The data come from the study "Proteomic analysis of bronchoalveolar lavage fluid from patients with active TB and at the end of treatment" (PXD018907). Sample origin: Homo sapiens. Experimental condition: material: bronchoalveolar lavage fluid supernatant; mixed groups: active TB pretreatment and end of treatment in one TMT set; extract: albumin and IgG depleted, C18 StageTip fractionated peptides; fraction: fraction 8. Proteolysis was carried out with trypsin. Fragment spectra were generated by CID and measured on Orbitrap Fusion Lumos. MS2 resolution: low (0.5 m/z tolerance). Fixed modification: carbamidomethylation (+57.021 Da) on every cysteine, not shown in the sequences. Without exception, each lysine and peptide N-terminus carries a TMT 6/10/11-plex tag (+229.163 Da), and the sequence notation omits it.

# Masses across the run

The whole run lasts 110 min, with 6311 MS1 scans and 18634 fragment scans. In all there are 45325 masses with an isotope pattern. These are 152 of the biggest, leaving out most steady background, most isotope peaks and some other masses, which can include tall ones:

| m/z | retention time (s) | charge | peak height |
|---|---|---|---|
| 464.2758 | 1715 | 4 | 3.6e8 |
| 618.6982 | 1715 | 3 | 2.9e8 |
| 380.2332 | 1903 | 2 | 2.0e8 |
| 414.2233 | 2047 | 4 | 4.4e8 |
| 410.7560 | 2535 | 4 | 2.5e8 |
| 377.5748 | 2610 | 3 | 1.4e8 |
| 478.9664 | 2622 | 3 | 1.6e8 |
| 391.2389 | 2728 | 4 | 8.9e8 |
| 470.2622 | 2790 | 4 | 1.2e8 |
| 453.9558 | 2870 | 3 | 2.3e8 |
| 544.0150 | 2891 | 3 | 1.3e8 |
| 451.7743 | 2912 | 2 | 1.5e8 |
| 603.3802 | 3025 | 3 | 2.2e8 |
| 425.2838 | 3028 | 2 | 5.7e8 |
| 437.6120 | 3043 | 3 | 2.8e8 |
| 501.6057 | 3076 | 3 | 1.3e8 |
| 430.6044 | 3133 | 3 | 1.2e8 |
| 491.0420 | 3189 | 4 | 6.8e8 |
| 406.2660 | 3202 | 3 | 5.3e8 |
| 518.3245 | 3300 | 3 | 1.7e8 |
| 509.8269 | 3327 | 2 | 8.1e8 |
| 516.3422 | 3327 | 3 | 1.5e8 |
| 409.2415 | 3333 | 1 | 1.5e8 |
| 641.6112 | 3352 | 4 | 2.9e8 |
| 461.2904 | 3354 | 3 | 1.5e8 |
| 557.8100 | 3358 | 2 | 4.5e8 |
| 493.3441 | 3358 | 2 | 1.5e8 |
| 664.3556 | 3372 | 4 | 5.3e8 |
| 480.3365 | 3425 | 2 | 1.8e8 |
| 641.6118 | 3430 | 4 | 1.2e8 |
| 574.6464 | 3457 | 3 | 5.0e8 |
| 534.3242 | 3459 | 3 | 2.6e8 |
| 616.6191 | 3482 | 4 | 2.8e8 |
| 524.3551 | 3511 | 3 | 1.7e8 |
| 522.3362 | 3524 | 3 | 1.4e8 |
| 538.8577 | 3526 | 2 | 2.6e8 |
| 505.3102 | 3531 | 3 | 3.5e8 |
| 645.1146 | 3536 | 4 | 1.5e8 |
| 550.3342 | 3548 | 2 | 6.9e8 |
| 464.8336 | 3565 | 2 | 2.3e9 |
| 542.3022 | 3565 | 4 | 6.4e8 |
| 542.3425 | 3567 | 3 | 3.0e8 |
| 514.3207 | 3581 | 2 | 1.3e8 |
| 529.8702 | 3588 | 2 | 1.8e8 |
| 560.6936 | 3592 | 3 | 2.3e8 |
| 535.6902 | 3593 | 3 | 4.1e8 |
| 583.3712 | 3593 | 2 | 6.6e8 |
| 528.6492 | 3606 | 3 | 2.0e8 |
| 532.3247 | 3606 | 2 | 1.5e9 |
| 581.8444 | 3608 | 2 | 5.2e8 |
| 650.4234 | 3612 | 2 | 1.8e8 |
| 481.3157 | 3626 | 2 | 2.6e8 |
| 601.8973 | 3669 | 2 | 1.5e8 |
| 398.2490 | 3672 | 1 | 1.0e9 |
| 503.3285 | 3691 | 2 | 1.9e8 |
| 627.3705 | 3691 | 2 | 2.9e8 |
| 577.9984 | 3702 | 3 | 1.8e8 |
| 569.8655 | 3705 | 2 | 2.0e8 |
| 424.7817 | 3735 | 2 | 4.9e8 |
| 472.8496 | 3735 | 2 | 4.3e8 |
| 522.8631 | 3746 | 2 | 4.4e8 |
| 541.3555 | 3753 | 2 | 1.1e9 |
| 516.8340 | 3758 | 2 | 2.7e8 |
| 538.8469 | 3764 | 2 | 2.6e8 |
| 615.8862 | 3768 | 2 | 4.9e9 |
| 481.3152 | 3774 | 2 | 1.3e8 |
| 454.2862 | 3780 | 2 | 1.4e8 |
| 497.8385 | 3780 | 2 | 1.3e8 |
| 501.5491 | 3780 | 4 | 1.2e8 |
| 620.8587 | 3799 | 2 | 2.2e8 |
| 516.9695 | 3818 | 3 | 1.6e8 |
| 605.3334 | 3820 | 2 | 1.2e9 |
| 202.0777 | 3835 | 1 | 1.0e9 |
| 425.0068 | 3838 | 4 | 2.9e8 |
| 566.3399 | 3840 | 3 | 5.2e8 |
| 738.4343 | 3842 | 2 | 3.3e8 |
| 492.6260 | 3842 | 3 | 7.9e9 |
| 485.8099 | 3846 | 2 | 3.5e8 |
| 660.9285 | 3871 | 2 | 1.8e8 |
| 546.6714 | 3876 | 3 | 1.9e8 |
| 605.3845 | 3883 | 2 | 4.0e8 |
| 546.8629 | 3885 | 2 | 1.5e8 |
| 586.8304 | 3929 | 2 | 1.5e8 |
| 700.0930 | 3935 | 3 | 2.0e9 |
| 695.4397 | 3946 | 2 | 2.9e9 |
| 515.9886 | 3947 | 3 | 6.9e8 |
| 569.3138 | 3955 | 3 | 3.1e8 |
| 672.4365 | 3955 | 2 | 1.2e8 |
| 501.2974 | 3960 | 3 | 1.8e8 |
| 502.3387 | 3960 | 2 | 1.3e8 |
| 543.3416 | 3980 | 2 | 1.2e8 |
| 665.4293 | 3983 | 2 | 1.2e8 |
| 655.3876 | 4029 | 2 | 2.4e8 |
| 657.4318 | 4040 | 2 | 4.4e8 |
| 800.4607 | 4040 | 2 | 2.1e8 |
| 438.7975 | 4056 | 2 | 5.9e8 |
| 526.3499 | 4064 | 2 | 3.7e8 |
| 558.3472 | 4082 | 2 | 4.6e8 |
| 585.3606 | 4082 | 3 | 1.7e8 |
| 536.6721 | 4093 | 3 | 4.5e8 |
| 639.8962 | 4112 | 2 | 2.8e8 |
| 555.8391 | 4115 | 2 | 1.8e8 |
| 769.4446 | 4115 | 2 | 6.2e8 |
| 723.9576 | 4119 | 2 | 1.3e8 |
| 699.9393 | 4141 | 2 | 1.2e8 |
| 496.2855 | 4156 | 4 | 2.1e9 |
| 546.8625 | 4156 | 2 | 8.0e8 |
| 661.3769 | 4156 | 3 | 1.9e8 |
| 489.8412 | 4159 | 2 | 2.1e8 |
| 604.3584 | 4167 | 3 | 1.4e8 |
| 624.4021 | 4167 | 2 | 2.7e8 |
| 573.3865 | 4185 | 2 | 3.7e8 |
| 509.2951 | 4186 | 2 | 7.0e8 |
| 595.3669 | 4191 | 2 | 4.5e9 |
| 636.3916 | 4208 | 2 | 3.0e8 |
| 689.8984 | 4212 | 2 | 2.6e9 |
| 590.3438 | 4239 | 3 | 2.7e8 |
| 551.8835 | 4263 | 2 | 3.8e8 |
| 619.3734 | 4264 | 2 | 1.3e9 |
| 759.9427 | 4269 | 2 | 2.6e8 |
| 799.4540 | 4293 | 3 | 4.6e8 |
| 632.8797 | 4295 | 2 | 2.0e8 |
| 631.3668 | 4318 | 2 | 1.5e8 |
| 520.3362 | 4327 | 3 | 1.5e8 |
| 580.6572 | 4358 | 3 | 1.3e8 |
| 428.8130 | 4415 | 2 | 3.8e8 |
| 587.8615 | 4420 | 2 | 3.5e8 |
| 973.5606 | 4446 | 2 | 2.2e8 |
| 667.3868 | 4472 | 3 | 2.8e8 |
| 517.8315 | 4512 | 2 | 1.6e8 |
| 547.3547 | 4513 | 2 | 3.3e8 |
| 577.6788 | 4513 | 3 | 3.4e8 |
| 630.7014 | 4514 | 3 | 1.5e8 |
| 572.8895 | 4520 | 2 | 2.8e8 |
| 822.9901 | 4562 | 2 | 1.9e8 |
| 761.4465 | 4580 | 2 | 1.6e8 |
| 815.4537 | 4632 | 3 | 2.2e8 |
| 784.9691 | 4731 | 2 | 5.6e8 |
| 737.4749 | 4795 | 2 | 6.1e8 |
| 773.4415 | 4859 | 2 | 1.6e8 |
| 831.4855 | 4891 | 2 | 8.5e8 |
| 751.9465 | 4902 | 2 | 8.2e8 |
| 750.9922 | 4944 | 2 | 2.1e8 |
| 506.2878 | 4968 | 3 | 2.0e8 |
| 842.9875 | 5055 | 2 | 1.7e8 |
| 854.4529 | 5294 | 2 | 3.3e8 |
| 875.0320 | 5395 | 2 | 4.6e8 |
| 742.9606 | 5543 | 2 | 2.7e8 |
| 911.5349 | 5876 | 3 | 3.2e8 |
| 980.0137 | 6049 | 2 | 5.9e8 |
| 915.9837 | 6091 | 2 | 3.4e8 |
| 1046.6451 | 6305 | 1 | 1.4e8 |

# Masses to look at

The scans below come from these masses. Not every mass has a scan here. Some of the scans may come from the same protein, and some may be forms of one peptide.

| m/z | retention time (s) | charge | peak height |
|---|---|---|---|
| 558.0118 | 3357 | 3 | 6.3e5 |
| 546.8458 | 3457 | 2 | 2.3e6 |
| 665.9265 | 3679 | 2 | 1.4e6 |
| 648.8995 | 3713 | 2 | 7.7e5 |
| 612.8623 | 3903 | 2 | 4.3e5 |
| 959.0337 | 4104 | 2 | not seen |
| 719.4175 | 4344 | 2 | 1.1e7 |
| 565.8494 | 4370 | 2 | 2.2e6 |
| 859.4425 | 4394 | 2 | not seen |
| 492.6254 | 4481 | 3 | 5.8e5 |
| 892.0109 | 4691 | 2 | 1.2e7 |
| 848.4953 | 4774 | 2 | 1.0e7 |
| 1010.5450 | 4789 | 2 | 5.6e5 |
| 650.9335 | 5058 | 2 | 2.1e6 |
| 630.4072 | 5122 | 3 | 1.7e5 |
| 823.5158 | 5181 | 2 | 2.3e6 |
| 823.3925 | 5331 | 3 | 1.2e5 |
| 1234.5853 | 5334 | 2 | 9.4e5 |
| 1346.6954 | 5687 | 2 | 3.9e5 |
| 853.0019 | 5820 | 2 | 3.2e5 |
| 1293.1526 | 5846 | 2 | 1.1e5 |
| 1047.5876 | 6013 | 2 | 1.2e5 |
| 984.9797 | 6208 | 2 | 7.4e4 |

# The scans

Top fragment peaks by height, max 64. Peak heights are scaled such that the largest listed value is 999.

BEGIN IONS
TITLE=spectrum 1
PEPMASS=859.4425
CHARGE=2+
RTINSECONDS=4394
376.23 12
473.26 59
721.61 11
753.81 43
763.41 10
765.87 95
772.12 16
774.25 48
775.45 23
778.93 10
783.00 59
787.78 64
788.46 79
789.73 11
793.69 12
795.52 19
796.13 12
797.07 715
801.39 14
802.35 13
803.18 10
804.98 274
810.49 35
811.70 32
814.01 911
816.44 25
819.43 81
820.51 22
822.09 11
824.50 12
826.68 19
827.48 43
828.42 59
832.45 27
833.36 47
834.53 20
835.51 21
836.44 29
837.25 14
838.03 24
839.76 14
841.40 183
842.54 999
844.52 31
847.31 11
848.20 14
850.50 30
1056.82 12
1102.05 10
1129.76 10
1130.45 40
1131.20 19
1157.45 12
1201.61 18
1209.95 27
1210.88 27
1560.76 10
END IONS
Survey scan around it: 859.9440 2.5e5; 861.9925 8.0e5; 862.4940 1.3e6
Matched peaks: none made
Plausible peptides: unknown

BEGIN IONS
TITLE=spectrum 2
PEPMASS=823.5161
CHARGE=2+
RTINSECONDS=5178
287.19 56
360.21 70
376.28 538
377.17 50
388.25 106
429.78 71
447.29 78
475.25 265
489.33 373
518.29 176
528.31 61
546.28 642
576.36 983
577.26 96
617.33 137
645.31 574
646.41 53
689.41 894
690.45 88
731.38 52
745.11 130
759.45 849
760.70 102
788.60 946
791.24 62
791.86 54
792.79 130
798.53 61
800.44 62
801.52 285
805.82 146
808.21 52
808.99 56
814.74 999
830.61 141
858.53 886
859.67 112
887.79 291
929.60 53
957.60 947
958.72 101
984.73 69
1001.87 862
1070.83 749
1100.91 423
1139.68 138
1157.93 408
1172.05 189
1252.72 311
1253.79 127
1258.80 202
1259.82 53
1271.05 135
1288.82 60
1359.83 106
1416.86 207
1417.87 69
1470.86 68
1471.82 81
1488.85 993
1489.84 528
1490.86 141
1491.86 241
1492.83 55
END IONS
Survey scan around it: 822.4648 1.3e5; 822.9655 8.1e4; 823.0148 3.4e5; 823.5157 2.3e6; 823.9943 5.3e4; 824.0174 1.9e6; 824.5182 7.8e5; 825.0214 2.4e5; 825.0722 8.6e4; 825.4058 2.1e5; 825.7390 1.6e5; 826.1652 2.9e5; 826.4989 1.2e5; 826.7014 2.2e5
Matched peaks: 814.74 -> precursor-H2O^2; 576.36 -> y3; 957.60 -> b8; 788.60 -> y5; 689.41 -> y4; 858.53 -> b7; 1001.87 -> y7; 759.45 -> b6; 1070.83 -> b9; 546.28 -> b4; 645.31 -> b5; 376.28 -> y1; 1100.91 -> y8; 1157.93 -> b10; 489.33 -> y2; 1252.72 -> b11-H2O; 887.79 -> y6; 475.25 -> b3; 1258.80 -> y10; 1172.05 -> y9; 518.29 -> a4; 830.61 -> a7; 1139.68 -> b10-H2O; 617.33 -> a5; 859.67 -> b7 iso1; 388.25 -> b2; 1359.83 -> y11; 958.72 -> b8 iso1; 577.26 -> y3 iso1; 690.45 -> y4 iso1; 447.29 -> a3; 360.21 -> a2; 984.73 -> y7-NH3; 528.31 -> b4-H2O; 287.19 -> b1; 646.41 -> b5 iso1; 929.60 -> a8; 1259.82 -> y10 iso1; 731.38 -> a6; 377.17 -> y1 iso1
Plausible peptides:
* GTSAVNVVLSLK - 99%
Source protein: Transcobalamin-1 (TCN1, P20061)

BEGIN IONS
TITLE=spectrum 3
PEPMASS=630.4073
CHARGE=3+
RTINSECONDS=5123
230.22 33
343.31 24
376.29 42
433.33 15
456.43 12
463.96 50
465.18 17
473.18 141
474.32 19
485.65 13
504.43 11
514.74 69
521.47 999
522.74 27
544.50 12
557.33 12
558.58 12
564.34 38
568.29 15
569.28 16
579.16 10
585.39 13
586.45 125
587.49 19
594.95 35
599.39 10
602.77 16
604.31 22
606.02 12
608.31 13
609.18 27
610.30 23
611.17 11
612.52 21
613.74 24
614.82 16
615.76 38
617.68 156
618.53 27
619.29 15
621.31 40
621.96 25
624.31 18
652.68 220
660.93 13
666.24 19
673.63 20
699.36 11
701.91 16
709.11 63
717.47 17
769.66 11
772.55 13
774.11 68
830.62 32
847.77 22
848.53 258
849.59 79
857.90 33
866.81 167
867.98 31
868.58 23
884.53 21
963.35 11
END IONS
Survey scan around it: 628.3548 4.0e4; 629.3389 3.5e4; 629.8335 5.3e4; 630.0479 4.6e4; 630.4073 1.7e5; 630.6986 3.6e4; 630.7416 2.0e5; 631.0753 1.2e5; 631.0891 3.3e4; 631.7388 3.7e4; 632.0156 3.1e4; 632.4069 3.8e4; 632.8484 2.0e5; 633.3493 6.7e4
Matched peaks: 521.47 -> b5^2; 848.53 -> y5; 652.68 -> b7^2; 586.45 -> y3; 849.59 -> y5 iso1; 774.11 -> y9^2; 463.96 -> b4^2; 376.29 -> y1; 594.95 -> b6^2; 343.31 -> b1; 587.49 -> y3 iso1
Plausible peptides:
* IIIKN[+0.9840]FDIPK - 99%
Source protein: Prolactin-inducible protein (PIP, P12273)

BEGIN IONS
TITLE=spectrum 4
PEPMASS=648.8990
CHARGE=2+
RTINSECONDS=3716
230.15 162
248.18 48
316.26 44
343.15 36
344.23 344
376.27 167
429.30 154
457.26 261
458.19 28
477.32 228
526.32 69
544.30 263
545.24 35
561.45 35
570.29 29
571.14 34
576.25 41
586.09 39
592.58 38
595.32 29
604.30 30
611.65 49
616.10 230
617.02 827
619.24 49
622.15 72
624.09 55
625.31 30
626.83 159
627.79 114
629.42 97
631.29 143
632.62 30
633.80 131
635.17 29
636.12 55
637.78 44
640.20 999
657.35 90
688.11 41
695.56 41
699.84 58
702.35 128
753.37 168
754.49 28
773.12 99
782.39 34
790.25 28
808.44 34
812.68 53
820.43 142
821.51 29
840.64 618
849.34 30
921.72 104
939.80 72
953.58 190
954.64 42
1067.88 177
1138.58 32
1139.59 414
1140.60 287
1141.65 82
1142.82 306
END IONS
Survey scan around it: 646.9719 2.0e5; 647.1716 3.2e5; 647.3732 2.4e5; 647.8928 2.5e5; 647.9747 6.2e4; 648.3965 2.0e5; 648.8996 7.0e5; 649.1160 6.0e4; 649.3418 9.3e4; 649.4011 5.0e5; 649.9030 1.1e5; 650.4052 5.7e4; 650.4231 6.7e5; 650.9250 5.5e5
Matched peaks: 640.20 -> precursor-H2O^2; 840.64 -> y5; 344.23 -> b1; 544.30 -> b3; 457.26 -> b2; 477.32 -> y2; 953.58 -> y6; 753.37 -> y4; 376.27 -> y1; 429.30 -> a2; 820.43 -> b5; 629.42 -> a4; 657.35 -> b4; 526.32 -> b3-H2O; 316.26 -> a1; 954.64 -> y6 iso1; 545.24 -> b3 iso1; 821.51 -> b5 iso1; 458.19 -> b2 iso1; 754.49 -> y4 iso1
Plausible peptides:
* NISIYTK - 99%
Source protein: Transcobalamin-1 (TCN1, P20061)

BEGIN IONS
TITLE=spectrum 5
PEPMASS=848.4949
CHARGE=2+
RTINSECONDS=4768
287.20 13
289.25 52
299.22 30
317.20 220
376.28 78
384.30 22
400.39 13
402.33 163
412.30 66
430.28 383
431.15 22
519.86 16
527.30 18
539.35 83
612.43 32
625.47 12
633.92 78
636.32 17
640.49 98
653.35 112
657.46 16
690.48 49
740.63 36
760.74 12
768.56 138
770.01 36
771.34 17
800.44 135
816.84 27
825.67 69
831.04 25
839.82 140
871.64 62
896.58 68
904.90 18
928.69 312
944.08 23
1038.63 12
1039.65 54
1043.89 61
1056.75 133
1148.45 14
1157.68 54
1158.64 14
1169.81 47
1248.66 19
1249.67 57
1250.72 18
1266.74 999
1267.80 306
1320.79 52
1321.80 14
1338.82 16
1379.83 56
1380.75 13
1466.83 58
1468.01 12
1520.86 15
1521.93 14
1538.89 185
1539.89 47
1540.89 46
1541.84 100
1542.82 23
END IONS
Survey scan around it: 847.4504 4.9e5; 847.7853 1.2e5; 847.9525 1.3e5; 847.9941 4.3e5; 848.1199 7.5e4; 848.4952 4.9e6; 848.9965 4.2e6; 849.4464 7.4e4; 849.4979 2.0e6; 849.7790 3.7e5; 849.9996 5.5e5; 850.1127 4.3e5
Matched peaks: 1266.74 -> y9; 430.28 -> b2; 928.69 -> y6; 1267.80 -> y9 iso1; 317.20 -> b1; 402.33 -> a2; 839.82 -> precursor-H2O^2; 768.56 -> b5; 800.44 -> y4; 1056.75 -> y7; 653.35 -> y3; 640.49 -> b4; 539.35 -> y2; 633.92 -> y9^2; 376.28 -> y1; 825.67 -> b6; 896.58 -> b7; 412.30 -> b2-H2O; 871.64 -> y5; 1249.67 -> y9-NH3; 1379.83 -> y10; 1039.65 -> y7-NH3; 1157.68 -> b9; 289.25 -> a1; 1320.79 -> b10; 690.48 -> y10^2; 1169.81 -> y8; 612.43 -> a4; 431.15 -> b2 iso1; 1250.72 -> y9-NH3 iso1; 1321.80 -> b10 iso1; 1158.64 -> b9 iso1; 1380.75 -> y10 iso1
Plausible peptides:
* SIPLQGAFNYK - 99%
Source protein: Prolactin-inducible protein (PIP, P12273)

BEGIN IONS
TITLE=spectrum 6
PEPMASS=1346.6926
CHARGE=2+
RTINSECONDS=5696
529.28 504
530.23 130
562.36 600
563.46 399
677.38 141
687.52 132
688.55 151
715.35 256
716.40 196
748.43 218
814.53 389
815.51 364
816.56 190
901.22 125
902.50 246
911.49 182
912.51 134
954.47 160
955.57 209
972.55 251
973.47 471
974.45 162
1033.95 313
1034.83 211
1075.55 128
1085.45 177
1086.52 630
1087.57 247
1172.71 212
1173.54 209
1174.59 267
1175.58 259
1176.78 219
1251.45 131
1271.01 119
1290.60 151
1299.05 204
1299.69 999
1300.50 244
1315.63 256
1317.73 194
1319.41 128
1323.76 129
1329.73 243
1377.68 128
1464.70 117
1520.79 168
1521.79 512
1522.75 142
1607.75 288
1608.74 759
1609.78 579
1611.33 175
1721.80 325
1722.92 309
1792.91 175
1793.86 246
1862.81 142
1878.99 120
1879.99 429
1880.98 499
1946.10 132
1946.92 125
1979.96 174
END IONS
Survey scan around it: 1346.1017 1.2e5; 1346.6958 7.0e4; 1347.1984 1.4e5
Matched peaks: 562.36 -> y3; 529.28 -> b3; 814.53 -> b5; 1607.75 -> y14; 1175.58 -> y8; 715.35 -> b4; 972.55 -> b7; 748.43 -> y5; 1172.71 -> b9; 911.49 -> y6; 1085.45 -> b8; 1520.79 -> y13; 954.47 -> b7-H2O; 677.38 -> y4; 912.51 -> y6 iso1; 530.23 -> b3 iso1; 1878.99 -> y17
Plausible peptides:
* GLEWVSAISGSGGSTYYADSVK - 99%
Source protein: Immunoglobulin heavy variable 3-23 (IGHV3-23, P01764)

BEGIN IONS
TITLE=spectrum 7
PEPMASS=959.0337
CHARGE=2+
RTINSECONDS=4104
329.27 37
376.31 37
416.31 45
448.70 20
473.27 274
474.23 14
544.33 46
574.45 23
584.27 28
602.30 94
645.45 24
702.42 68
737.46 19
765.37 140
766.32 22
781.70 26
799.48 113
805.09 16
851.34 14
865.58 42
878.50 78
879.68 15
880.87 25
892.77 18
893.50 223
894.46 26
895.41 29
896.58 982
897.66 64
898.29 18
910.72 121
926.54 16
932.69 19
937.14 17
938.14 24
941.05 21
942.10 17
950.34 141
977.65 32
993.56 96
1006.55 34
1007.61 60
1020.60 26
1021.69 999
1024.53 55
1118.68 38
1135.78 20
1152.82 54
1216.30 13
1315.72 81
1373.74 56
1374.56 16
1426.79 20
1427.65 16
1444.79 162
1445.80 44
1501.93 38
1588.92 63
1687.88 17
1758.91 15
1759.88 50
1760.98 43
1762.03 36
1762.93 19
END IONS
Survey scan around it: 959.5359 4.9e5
Matched peaks: 1021.69 -> b6; 896.58 -> y7; 473.27 -> y2; 893.50 -> b5; 1444.79 -> b11; 950.34 -> precursor-H2O^2; 765.37 -> b4; 799.48 -> y6; 993.56 -> a6; 602.30 -> b3; 1315.72 -> y10; 878.50 -> y7-H2O; 702.42 -> y5; 897.66 -> y7 iso1; 1588.92 -> y12; 1007.61 -> y8-NH3; 1373.74 -> b10; 1024.53 -> y8; 544.33 -> y3; 416.31 -> b2; 1445.80 -> b11 iso1; 865.58 -> a5; 1118.68 -> b7; 1501.93 -> y11; 329.27 -> b1; 376.31 -> y1; 1006.55 -> y8-H2O; 584.27 -> b3-H2O; 894.46 -> b5 iso1; 645.45 -> y4; 574.45 -> a3; 766.32 -> b4 iso1; 1426.79 -> b11-H2O; 448.70 -> y7^2; 1374.56 -> b10 iso1; 879.68 -> y7-H2O iso1; 474.23 -> y2 iso1
Plausible peptides:
* VSWYQQPPGTAPK - 99%
Source protein: Immunoglobulin lambda variable 2-18 (IGLV2-18, A0A075B6J9)

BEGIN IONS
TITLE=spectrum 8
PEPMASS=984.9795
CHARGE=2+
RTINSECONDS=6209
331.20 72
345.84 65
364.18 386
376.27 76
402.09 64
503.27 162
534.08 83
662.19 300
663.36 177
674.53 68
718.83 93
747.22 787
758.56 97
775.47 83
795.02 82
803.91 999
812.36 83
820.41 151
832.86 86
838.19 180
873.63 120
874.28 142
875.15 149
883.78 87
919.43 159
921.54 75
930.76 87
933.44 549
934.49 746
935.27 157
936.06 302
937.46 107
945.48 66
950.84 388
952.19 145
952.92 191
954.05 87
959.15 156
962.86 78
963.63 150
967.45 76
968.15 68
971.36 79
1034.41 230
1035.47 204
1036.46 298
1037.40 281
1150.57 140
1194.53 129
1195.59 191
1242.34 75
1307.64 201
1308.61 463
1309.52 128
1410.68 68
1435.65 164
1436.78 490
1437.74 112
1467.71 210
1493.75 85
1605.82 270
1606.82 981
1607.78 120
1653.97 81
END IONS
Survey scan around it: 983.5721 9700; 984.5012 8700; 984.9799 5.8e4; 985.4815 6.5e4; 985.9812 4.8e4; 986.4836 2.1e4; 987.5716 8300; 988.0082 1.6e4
Matched peaks: 933.44 -> b6; 364.18 -> y3; 662.19 -> y6; 1036.46 -> y9; 1605.82 -> b12; 1034.41 -> b7; 1307.64 -> b9; 1435.65 -> b10; 503.27 -> b2; 820.41 -> b5; 1194.53 -> b8; 775.47 -> y7; 534.08 -> y5
Plausible peptides:
* SWGPYITCIQGLCAN - 99%
Source protein: Transcobalamin-1 (TCN1, P20061)

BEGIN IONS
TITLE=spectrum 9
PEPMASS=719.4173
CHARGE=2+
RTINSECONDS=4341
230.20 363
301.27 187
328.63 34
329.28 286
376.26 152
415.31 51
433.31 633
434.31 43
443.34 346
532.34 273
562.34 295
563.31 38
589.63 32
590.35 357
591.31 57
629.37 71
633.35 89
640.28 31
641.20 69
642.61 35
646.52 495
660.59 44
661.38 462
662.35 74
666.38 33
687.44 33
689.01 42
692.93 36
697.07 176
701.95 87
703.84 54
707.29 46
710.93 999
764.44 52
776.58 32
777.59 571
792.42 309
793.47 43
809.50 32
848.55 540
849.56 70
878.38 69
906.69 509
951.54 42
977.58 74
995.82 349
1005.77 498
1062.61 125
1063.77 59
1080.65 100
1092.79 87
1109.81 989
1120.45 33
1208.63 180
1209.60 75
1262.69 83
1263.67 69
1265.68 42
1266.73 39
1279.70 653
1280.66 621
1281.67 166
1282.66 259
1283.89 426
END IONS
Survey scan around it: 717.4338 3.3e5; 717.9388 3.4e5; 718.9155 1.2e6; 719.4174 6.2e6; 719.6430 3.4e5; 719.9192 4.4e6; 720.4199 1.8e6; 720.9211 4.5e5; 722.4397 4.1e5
Matched peaks: 1109.81 -> y8; 433.31 -> y2; 777.59 -> y5; 848.55 -> y6; 906.69 -> b6; 1005.77 -> b7; 646.52 -> y4; 661.38 -> b4; 590.35 -> b3; 995.82 -> y7; 443.34 -> b2; 792.42 -> b5; 562.34 -> a3; 329.28 -> b1; 532.34 -> y3; 301.27 -> a1; 376.26 -> y1; 1062.61 -> b8; 633.35 -> a4; 662.35 -> b4 iso1; 629.37 -> y4-NH3; 849.56 -> y6 iso1; 1063.77 -> b8 iso1; 591.31 -> b3 iso1; 764.44 -> a5; 793.47 -> b5 iso1; 434.31 -> y2 iso1
Plausible peptides:
* VNFAMNVGK - 99%
Source protein: Pyruvate kinase PKM (PKM, P14618)

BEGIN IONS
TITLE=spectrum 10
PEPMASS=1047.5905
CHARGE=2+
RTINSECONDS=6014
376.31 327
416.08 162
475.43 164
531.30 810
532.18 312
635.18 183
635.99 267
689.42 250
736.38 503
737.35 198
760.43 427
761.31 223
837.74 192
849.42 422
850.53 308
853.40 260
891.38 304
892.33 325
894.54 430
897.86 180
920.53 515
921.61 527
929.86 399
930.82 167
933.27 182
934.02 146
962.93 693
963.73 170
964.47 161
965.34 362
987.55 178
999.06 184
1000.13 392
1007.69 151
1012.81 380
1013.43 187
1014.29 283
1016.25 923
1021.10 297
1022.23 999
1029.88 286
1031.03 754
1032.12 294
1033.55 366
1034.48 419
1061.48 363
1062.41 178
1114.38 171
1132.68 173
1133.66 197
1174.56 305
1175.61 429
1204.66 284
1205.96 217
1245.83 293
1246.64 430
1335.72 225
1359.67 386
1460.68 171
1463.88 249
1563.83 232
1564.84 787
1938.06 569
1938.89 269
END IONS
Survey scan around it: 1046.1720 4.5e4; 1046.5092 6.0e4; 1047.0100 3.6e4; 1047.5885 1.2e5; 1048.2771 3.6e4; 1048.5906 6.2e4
Matched peaks: 531.30 -> b3; 920.53 -> y6; 736.38 -> y4; 760.43 -> b6; 849.42 -> y5; 1033.55 -> y7; 1061.48 -> b9; 376.31 -> y1; 532.18 -> b3 iso1; 1174.56 -> b10; 891.38 -> b7; 689.42 -> b5; 1563.83 -> y13; 761.31 -> b6 iso1; 737.35 -> y4 iso1; 1062.41 -> b9 iso1; 1132.68 -> y8; 475.43 -> y2
Plausible peptides:
* SVDTGAMAVLALTCVK - 99%
Source protein: Transcobalamin-1 (TCN1, P20061)

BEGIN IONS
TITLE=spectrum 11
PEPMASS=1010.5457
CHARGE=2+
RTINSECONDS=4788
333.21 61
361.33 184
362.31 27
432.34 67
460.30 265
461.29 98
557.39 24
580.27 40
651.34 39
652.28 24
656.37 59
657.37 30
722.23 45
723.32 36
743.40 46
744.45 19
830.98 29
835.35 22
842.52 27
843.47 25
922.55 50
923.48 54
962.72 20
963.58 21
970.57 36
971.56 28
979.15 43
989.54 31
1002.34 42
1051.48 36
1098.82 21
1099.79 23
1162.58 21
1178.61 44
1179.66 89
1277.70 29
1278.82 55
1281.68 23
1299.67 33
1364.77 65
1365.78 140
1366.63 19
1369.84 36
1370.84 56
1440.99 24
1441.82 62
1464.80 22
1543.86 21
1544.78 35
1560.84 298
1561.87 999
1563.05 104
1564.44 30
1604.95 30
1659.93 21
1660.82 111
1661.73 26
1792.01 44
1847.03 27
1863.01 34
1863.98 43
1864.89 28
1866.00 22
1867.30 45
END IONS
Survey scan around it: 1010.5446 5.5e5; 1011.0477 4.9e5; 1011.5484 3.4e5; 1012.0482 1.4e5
Matched peaks: 1560.84 -> y14; 460.30 -> b2; 361.33 -> b1; 461.29 -> b2 iso1; 432.34 -> a2; 1364.77 -> y12; 333.21 -> a1; 656.37 -> b4; 922.55 -> y8; 743.40 -> b5; 722.23 -> y6; 1178.61 -> y10; 580.27 -> y4; 651.34 -> y5; 970.57 -> b7; 1369.84 -> b11; 657.37 -> b4 iso1; 1277.70 -> y11; 971.56 -> b7 iso1; 362.31 -> b1 iso1; 842.52 -> b6; 1440.99 -> b12; 557.39 -> b3; 1281.68 -> b10-NH3; 835.35 -> y7; 1659.93 -> y15; 1098.82 -> b8; 1543.86 -> y14-NH3; 744.45 -> b5 iso1
Plausible peptides:
* MVPVSVQQSLAAYNQR - 99%
Source protein: Programmed cell death 6-interacting protein (PDCD6IP, Q8WUM4)

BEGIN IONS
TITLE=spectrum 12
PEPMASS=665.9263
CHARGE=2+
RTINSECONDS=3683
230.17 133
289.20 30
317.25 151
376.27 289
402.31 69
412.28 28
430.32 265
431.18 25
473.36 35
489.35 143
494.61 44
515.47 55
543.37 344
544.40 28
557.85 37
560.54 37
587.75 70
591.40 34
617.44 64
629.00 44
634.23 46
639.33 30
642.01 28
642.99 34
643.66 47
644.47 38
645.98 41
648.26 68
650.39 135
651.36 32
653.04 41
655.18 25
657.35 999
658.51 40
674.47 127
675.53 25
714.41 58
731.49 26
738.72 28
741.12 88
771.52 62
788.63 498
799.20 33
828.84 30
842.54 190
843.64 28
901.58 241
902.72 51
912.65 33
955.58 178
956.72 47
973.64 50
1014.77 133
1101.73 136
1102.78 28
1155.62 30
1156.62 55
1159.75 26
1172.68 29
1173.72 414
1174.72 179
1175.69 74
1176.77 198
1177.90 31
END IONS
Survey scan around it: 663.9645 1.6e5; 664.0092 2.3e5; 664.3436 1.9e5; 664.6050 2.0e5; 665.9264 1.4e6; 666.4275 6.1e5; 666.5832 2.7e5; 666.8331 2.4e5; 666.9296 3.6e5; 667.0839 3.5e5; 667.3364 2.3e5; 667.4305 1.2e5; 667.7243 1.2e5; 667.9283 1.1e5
Matched peaks: 788.63 -> y5; 543.37 -> b3; 376.27 -> y1; 430.32 -> b2; 901.58 -> y6; 842.54 -> b6; 955.58 -> b7; 317.25 -> b1; 489.35 -> y2; 1014.77 -> y7; 674.47 -> y4; 402.31 -> a2; 617.44 -> y3; 771.52 -> y5-NH3; 714.41 -> b5; 515.47 -> a3; 902.72 -> y6 iso1; 956.72 -> b7 iso1; 289.20 -> a1; 639.33 -> b4-H2O; 412.28 -> b2-H2O; 843.64 -> b6 iso1; 544.40 -> b3 iso1; 675.53 -> y4 iso1; 431.18 -> b2 iso1
Plausible peptides:
* SLINGQIK - 99%
Source protein: Transcobalamin-1 (TCN1, P20061)

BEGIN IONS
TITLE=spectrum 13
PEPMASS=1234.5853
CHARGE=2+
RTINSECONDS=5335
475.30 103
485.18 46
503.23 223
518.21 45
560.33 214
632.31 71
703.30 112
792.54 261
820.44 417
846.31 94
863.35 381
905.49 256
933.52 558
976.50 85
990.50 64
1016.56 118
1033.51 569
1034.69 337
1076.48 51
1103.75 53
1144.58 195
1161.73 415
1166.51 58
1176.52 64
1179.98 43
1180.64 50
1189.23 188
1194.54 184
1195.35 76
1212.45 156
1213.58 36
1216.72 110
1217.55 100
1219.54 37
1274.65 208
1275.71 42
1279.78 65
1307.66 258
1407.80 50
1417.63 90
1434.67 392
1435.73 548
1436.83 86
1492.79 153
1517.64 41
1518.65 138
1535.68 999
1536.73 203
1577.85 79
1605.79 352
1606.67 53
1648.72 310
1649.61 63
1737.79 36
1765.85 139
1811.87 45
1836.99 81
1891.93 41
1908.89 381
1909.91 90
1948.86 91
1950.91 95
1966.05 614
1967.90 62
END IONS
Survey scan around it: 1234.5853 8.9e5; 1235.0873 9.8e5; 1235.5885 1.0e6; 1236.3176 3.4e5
Against scan 8, the neutral mass is about 499.21 Da heavier. The peaks in common include scan 8's b2, b5, b6, b8, b9, b10 and b12. Moved by the same mass: that scan's y3 to 863.35 (y7 here), y5 to 1033.51 (y9 here), y6 to 1161.73 (y10 here), y7 to 1274.65 (y11 here), y9 to 1535.68 (y13 here).
Matched peaks: 1535.68 -> y13; 1966.05 -> y17; 1033.51 -> y9; 933.52 -> b6; 1435.73 -> b10; 820.44 -> b5; 1161.73 -> y10; 1434.67 -> y12; 863.35 -> y7; 1908.89 -> y16; 1605.79 -> b12; 1034.69 -> y9 iso1; 1648.72 -> y14; 792.54 -> a5; 1307.66 -> b9; 905.49 -> a6; 503.23 -> b2; 560.33 -> b3; 1274.65 -> y11; 1536.73 -> y13 iso1; 1144.58 -> y10-NH3; 1194.54 -> b8; 1492.79 -> b11; 1765.85 -> b13; 1518.65 -> y13-NH3; 1016.56 -> b7-H2O; 703.30 -> y6; 475.30 -> a2; 1950.91 -> b15; 846.31 -> y7-NH3; 1948.86 -> y17-NH3; 1909.91 -> y16 iso1; 1417.63 -> y12-NH3; 1436.83 -> b10 iso1; 976.50 -> y8; 1836.99 -> b14; 1577.85 -> a12; 1195.35 -> b8 iso1; 632.31 -> y5; 1279.78 -> a9; 1176.52 -> b8-H2O; 1649.61 -> y14 iso1; 1166.51 -> a8; 1606.67 -> b12 iso1; 1076.48 -> y18^2; 1407.80 -> a10; 485.18 -> b2-H2O; 1811.87 -> y15; 518.21 -> y4; 1275.71 -> y11 iso1; 1517.64 -> y13-H2O; 1891.93 -> y16-NH3; 1737.79 -> a13
Plausible peptides:
* SWGPYITCIQGLCANNNDR - 99%
Source protein: Transcobalamin-1 (TCN1, P20061)

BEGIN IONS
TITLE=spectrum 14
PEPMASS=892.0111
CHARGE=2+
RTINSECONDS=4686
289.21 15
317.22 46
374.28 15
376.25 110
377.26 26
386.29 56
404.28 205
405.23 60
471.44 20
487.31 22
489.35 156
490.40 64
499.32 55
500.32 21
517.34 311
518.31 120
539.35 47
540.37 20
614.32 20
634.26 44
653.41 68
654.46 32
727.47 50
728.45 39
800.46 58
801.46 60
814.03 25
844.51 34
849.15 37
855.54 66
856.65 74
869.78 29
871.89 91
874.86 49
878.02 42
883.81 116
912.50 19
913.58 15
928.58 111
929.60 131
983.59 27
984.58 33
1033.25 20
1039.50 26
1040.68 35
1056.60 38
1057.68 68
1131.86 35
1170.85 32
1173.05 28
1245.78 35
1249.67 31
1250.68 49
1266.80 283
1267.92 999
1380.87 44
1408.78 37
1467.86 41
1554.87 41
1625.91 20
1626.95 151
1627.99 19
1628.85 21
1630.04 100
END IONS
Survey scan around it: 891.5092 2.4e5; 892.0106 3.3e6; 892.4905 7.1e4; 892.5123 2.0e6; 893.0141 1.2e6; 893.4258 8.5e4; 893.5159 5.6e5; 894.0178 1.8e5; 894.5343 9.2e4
Compared with scan 5, the neutral mass is about 87.03 Da heavier. The peaks in common include scan 5's b1, y2, y3, y4, y6, y7 and y9. Shifted by that mass: scan 5's b2 to 517.34 (b3 here), b4 to 727.47 (b5 here), b5 to 855.54 (b6 here), b6 to 912.50 (b7 here), b7 to 983.59 (b8 here).
Matched peaks: 517.34 -> b3; 1266.80 -> y9; 404.28 -> b2; 489.35 -> a3; 518.31 -> b3 iso1; 883.81 -> precursor-NH3^2; 928.58 -> y6; 376.25 -> y1 or a2; 653.41 -> y3; 855.54 -> b6; 405.23 -> b2 iso1; 800.46 -> y4; 386.29 -> b2-H2O; 499.32 -> b3-H2O; 727.47 -> b5; 539.35 -> y2; 317.22 -> b1; 1056.60 -> y7; 654.46 -> y3 iso1; 1249.67 -> y9-NH3; 983.59 -> b8; 1039.50 -> y7-NH3; 540.37 -> y2 iso1; 614.32 -> b4; 912.50 -> b7; 289.21 -> a1
Plausible peptides:
* SSIPLQGAFNYK - 99%
Source protein: Prolactin-inducible protein (PIP, P12273)

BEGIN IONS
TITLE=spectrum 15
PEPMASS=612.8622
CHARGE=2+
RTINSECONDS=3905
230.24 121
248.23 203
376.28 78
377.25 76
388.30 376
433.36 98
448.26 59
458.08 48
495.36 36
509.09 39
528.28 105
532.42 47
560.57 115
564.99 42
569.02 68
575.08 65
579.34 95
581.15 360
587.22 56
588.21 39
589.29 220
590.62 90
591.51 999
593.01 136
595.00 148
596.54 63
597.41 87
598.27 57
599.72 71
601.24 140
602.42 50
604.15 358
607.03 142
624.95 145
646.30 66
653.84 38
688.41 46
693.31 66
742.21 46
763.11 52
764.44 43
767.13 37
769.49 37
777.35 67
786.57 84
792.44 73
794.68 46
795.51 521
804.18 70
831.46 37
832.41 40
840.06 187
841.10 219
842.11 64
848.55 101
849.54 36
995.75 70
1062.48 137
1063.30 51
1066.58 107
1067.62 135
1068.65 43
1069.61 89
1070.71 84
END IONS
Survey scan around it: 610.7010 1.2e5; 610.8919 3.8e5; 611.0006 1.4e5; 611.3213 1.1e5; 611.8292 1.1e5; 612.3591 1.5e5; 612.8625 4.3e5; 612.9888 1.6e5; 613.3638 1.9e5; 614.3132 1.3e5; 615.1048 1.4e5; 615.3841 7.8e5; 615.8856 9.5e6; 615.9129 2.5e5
Relative to scan 9, the neutral mass is about 213.11 Da lighter. The peaks in common include scan 9's y1, y2, y3, y5 and y6. Moved by the same mass: scan 9's b4 to 448.26 (b2 here), b5 to 579.34 (b3 here), b6 to 693.31 (b4 here), b7 to 792.44 (b5 here).
Matched peaks: 604.15 -> precursor-H2O^2; 848.55 -> y6; 433.36 -> y2; 579.34 -> b3; 376.28 -> y1; 792.44 -> b5; 777.35 -> y5; 693.31 -> b4; 448.26 -> b2; 532.42 -> y3; 764.44 -> a5; 832.41 -> b6-NH3
Plausible peptides:
* FAMNVGK - 85%
* something else - 15%
Source protein: Pyruvate kinase PKM (PKM, P14618)

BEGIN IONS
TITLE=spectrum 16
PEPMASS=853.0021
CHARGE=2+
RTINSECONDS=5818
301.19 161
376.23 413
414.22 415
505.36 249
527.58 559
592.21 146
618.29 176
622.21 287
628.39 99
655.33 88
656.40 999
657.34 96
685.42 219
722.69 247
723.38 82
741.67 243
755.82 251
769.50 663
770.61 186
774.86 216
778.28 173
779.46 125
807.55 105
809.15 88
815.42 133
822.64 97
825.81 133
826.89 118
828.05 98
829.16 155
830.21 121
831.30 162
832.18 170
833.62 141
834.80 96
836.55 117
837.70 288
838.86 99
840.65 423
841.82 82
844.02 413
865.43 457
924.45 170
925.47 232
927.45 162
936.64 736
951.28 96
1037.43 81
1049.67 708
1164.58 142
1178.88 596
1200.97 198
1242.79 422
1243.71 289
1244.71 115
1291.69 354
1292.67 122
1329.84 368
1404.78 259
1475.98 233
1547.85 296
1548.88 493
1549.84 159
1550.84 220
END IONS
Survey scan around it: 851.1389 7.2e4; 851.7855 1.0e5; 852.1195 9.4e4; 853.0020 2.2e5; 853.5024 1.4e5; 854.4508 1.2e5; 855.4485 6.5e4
Matched peaks: 656.40 -> b4; 936.64 -> y6; 1049.67 -> y7; 769.50 -> b5; 1178.88 -> y8; 527.58 -> b3; 865.43 -> y5; 840.65 -> b6; 414.22 -> b2; 376.23 -> y1; 844.02 -> precursor-H2O^2; 1329.84 -> b10; 1291.69 -> y9; 1404.78 -> y10; 505.36 -> y2; 770.61 -> b5 iso1; 618.29 -> y3; 778.28 -> y4; 927.45 -> b7; 301.19 -> b1; 1292.67 -> y9 iso1; 628.39 -> a4; 822.64 -> b6-H2O; 657.34 -> b4 iso1; 841.82 -> b6 iso1
Plausible peptides:
* ALLEIASCLEK - 99%
Source protein: Indoleamine 2,3-dioxygenase 1 (IDO1, P14902)

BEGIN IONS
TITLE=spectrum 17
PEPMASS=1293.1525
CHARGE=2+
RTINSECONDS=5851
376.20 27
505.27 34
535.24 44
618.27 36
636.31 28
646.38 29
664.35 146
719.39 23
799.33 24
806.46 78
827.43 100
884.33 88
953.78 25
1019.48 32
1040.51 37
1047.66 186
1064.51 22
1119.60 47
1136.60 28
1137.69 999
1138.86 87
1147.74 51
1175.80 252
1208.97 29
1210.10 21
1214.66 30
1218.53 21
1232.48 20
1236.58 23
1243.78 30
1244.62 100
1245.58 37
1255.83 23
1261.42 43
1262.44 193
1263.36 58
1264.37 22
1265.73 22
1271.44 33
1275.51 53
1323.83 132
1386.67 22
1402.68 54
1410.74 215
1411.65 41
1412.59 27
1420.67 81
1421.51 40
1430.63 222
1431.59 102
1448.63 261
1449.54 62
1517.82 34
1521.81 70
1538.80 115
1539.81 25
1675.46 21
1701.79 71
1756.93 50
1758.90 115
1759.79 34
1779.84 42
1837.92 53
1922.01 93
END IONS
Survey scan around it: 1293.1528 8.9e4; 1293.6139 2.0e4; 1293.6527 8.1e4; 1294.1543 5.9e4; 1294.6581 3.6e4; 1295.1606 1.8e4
Matched peaks: 1137.69 -> y8; 1448.63 -> b10; 1175.80 -> b8; 1430.63 -> b10-H2O; 1410.74 -> y10; 1262.44 -> b9; 1047.66 -> b7; 664.35 -> b4; 1323.83 -> y9; 1758.90 -> y13; 1538.80 -> y11; 1244.62 -> b9-H2O; 827.43 -> b5; 1922.01 -> y14; 884.33 -> b6; 1138.86 -> y8 iso1; 1420.67 -> a10; 806.46 -> y5; 1701.79 -> y12; 1521.81 -> y11-NH3; 1449.54 -> b10 iso1; 1263.36 -> b9 iso1; 1147.74 -> a8; 1119.60 -> y8-H2O; 535.24 -> b3; 1779.84 -> b13; 1411.65 -> y10 iso1; 1040.51 -> y7; 618.27 -> y3; 505.27 -> y2; 1759.79 -> y13 iso1; 1019.48 -> a7; 646.38 -> b4-H2O; 636.31 -> a4; 376.20 -> y1; 1539.81 -> y11 iso1; 953.78 -> y6; 799.33 -> a5; 719.39 -> y4
Plausible peptides:
* FASEYGYQSWPSFSTLEK - 99%
Source protein: Beta-mannosidase (MANBA, O00462)

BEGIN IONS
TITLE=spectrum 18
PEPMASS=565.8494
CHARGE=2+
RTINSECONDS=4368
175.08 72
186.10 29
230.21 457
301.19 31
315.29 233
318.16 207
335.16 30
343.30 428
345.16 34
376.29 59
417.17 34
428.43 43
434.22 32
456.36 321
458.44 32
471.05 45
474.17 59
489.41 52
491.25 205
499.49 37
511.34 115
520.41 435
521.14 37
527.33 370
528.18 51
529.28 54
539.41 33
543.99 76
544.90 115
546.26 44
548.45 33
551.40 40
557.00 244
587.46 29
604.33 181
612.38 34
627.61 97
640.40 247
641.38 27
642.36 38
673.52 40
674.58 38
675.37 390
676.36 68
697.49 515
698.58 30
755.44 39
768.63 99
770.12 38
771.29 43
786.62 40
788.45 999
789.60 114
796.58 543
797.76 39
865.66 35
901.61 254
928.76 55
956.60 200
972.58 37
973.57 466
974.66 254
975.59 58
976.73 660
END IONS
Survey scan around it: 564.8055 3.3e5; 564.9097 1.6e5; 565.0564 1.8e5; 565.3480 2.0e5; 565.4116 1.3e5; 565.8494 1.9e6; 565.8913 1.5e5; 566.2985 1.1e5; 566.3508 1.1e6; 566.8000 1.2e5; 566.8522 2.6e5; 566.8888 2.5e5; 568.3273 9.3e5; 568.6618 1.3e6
Matched peaks: 788.45 -> y7; 796.58 -> b6; 697.49 -> b5; 343.30 -> b1; 675.37 -> y6; 527.33 -> b3; 456.36 -> b2; 640.40 -> b4; 557.00 -> precursor-H2O^2; 315.29 -> a1; 318.16 -> y2-NH3; 491.25 -> y4; 956.60 -> b7; 604.33 -> y5; 789.60 -> y7 iso1; 768.63 -> a6; 175.08 -> y1; 676.36 -> y6 iso1; 474.17 -> y4-NH3; 528.18 -> b3 iso1; 428.43 -> a2; 797.76 -> b6 iso1; 499.49 -> a3; 417.17 -> y3-NH3; 434.22 -> y3; 698.58 -> b5 iso1; 335.16 -> y2; 641.38 -> b4 iso1
Plausible peptides:
* ILALGVCR - 99%
Source protein: Transcobalamin-1 (TCN1, P20061)

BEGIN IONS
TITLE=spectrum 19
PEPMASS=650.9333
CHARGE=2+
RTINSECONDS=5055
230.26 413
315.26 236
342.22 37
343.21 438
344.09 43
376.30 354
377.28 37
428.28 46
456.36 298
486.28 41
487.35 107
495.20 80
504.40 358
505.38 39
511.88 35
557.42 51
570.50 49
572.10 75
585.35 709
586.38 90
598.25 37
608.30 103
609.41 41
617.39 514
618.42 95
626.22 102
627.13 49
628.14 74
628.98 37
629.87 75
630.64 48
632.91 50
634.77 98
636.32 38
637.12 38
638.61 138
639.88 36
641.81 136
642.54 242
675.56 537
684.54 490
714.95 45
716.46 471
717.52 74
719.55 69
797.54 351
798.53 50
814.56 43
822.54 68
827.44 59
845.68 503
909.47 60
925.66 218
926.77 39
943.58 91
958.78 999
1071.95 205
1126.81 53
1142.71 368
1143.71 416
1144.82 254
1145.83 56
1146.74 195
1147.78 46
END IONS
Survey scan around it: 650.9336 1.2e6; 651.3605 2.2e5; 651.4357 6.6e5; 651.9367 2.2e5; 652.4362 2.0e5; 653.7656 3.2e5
Matched peaks: 958.78 -> y6; 585.35 -> b3; 617.39 -> y3; 845.68 -> y5; 684.54 -> b4; 716.46 -> y4; 343.21 -> b1; 504.40 -> y2; 376.30 -> y1; 797.54 -> b5; 456.36 -> b2; 315.26 -> a1; 925.66 -> b6; 641.81 -> precursor-H2O^2; 487.35 -> y2-NH3; 618.42 -> y3 iso1; 586.38 -> b3 iso1; 717.52 -> y4 iso1; 827.44 -> y5-H2O; 557.42 -> a3; 798.53 -> b5 iso1; 428.28 -> a2; 486.28 -> y2-H2O; 505.38 -> y2 iso1; 926.77 -> b6 iso1; 377.28 -> y1 iso1
Plausible peptides:
* ILEVLQK - 35%
* IIEVLQK - 30%
* ILEVIQK - 30%
Mass alone cannot separate the I and L versions.
Source protein: Mast cell-expressed membrane protein 1 (MCEMP1, Q8IX19) (or a close relative)

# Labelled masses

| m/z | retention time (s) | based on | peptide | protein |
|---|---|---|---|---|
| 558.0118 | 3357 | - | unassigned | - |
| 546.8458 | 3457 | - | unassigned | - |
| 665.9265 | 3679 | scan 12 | SLINGQIK | TCN1 |
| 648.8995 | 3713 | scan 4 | NISIYTK | TCN1 |
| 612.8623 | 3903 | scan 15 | FAMNVGK | PKM |
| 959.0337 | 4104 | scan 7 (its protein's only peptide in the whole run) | VSWYQQPPGTAPK | IGLV2-18 (rests on one peptide) |
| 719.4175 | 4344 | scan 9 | VNFAMNVGK | PKM |
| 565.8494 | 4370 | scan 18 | ILALGVCR | TCN1 |
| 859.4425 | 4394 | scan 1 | unassigned | - |
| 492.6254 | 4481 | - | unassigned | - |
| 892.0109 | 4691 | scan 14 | SSIPLQGAFNYK | PIP |
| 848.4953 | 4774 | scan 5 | SIPLQGAFNYK | PIP |
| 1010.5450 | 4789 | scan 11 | MVPVSVQQSLAAYNQR | PDCD6IP |
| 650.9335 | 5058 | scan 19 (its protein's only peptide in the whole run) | ILEVLQK (I or L uncertain) | MCEMP1 (or a close relative) (rests on one peptide) |
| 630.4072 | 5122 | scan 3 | IIIKN[+0.9840]FDIPK | PIP |
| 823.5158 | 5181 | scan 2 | GTSAVNVVLSLK | TCN1 |
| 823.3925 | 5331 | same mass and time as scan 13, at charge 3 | SWGPYITCIQGLCANNNDR | TCN1 |
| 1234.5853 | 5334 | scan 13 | SWGPYITCIQGLCANNNDR | TCN1 |
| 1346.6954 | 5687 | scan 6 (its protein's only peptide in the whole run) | GLEWVSAISGSGGSTYYADSVK | IGHV3-23 (rests on one peptide) |
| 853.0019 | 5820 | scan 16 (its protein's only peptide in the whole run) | ALLEIASCLEK | IDO1 (rests on one peptide) |
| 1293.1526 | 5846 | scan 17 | FASEYGYQSWPSFSTLEK | MANBA |
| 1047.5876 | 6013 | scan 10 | SVDTGAMAVLALTCVK | TCN1 |
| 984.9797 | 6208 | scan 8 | SWGPYITCIQGLCAN | TCN1 |

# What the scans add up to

- Scans 2, 4, 8, 10, 12, 13 and 18: 7 peptides of Transcobalamin-1 (TCN1, P20061). These scans cover residues 51-62, 99-106, 184-199, 201-208, 216-222 and 381-399 of its 433 residues.
- Scans 3, 5 and 14: 3 peptides of Prolactin-inducible protein (PIP, P12273). These scans cover residues 35-44 and 74-85 of its 146 residues.
- Scans 9 and 15: 2 peptides of Pyruvate kinase PKM (PKM, P14618). These scans cover residues 490-498 of its 531 residues.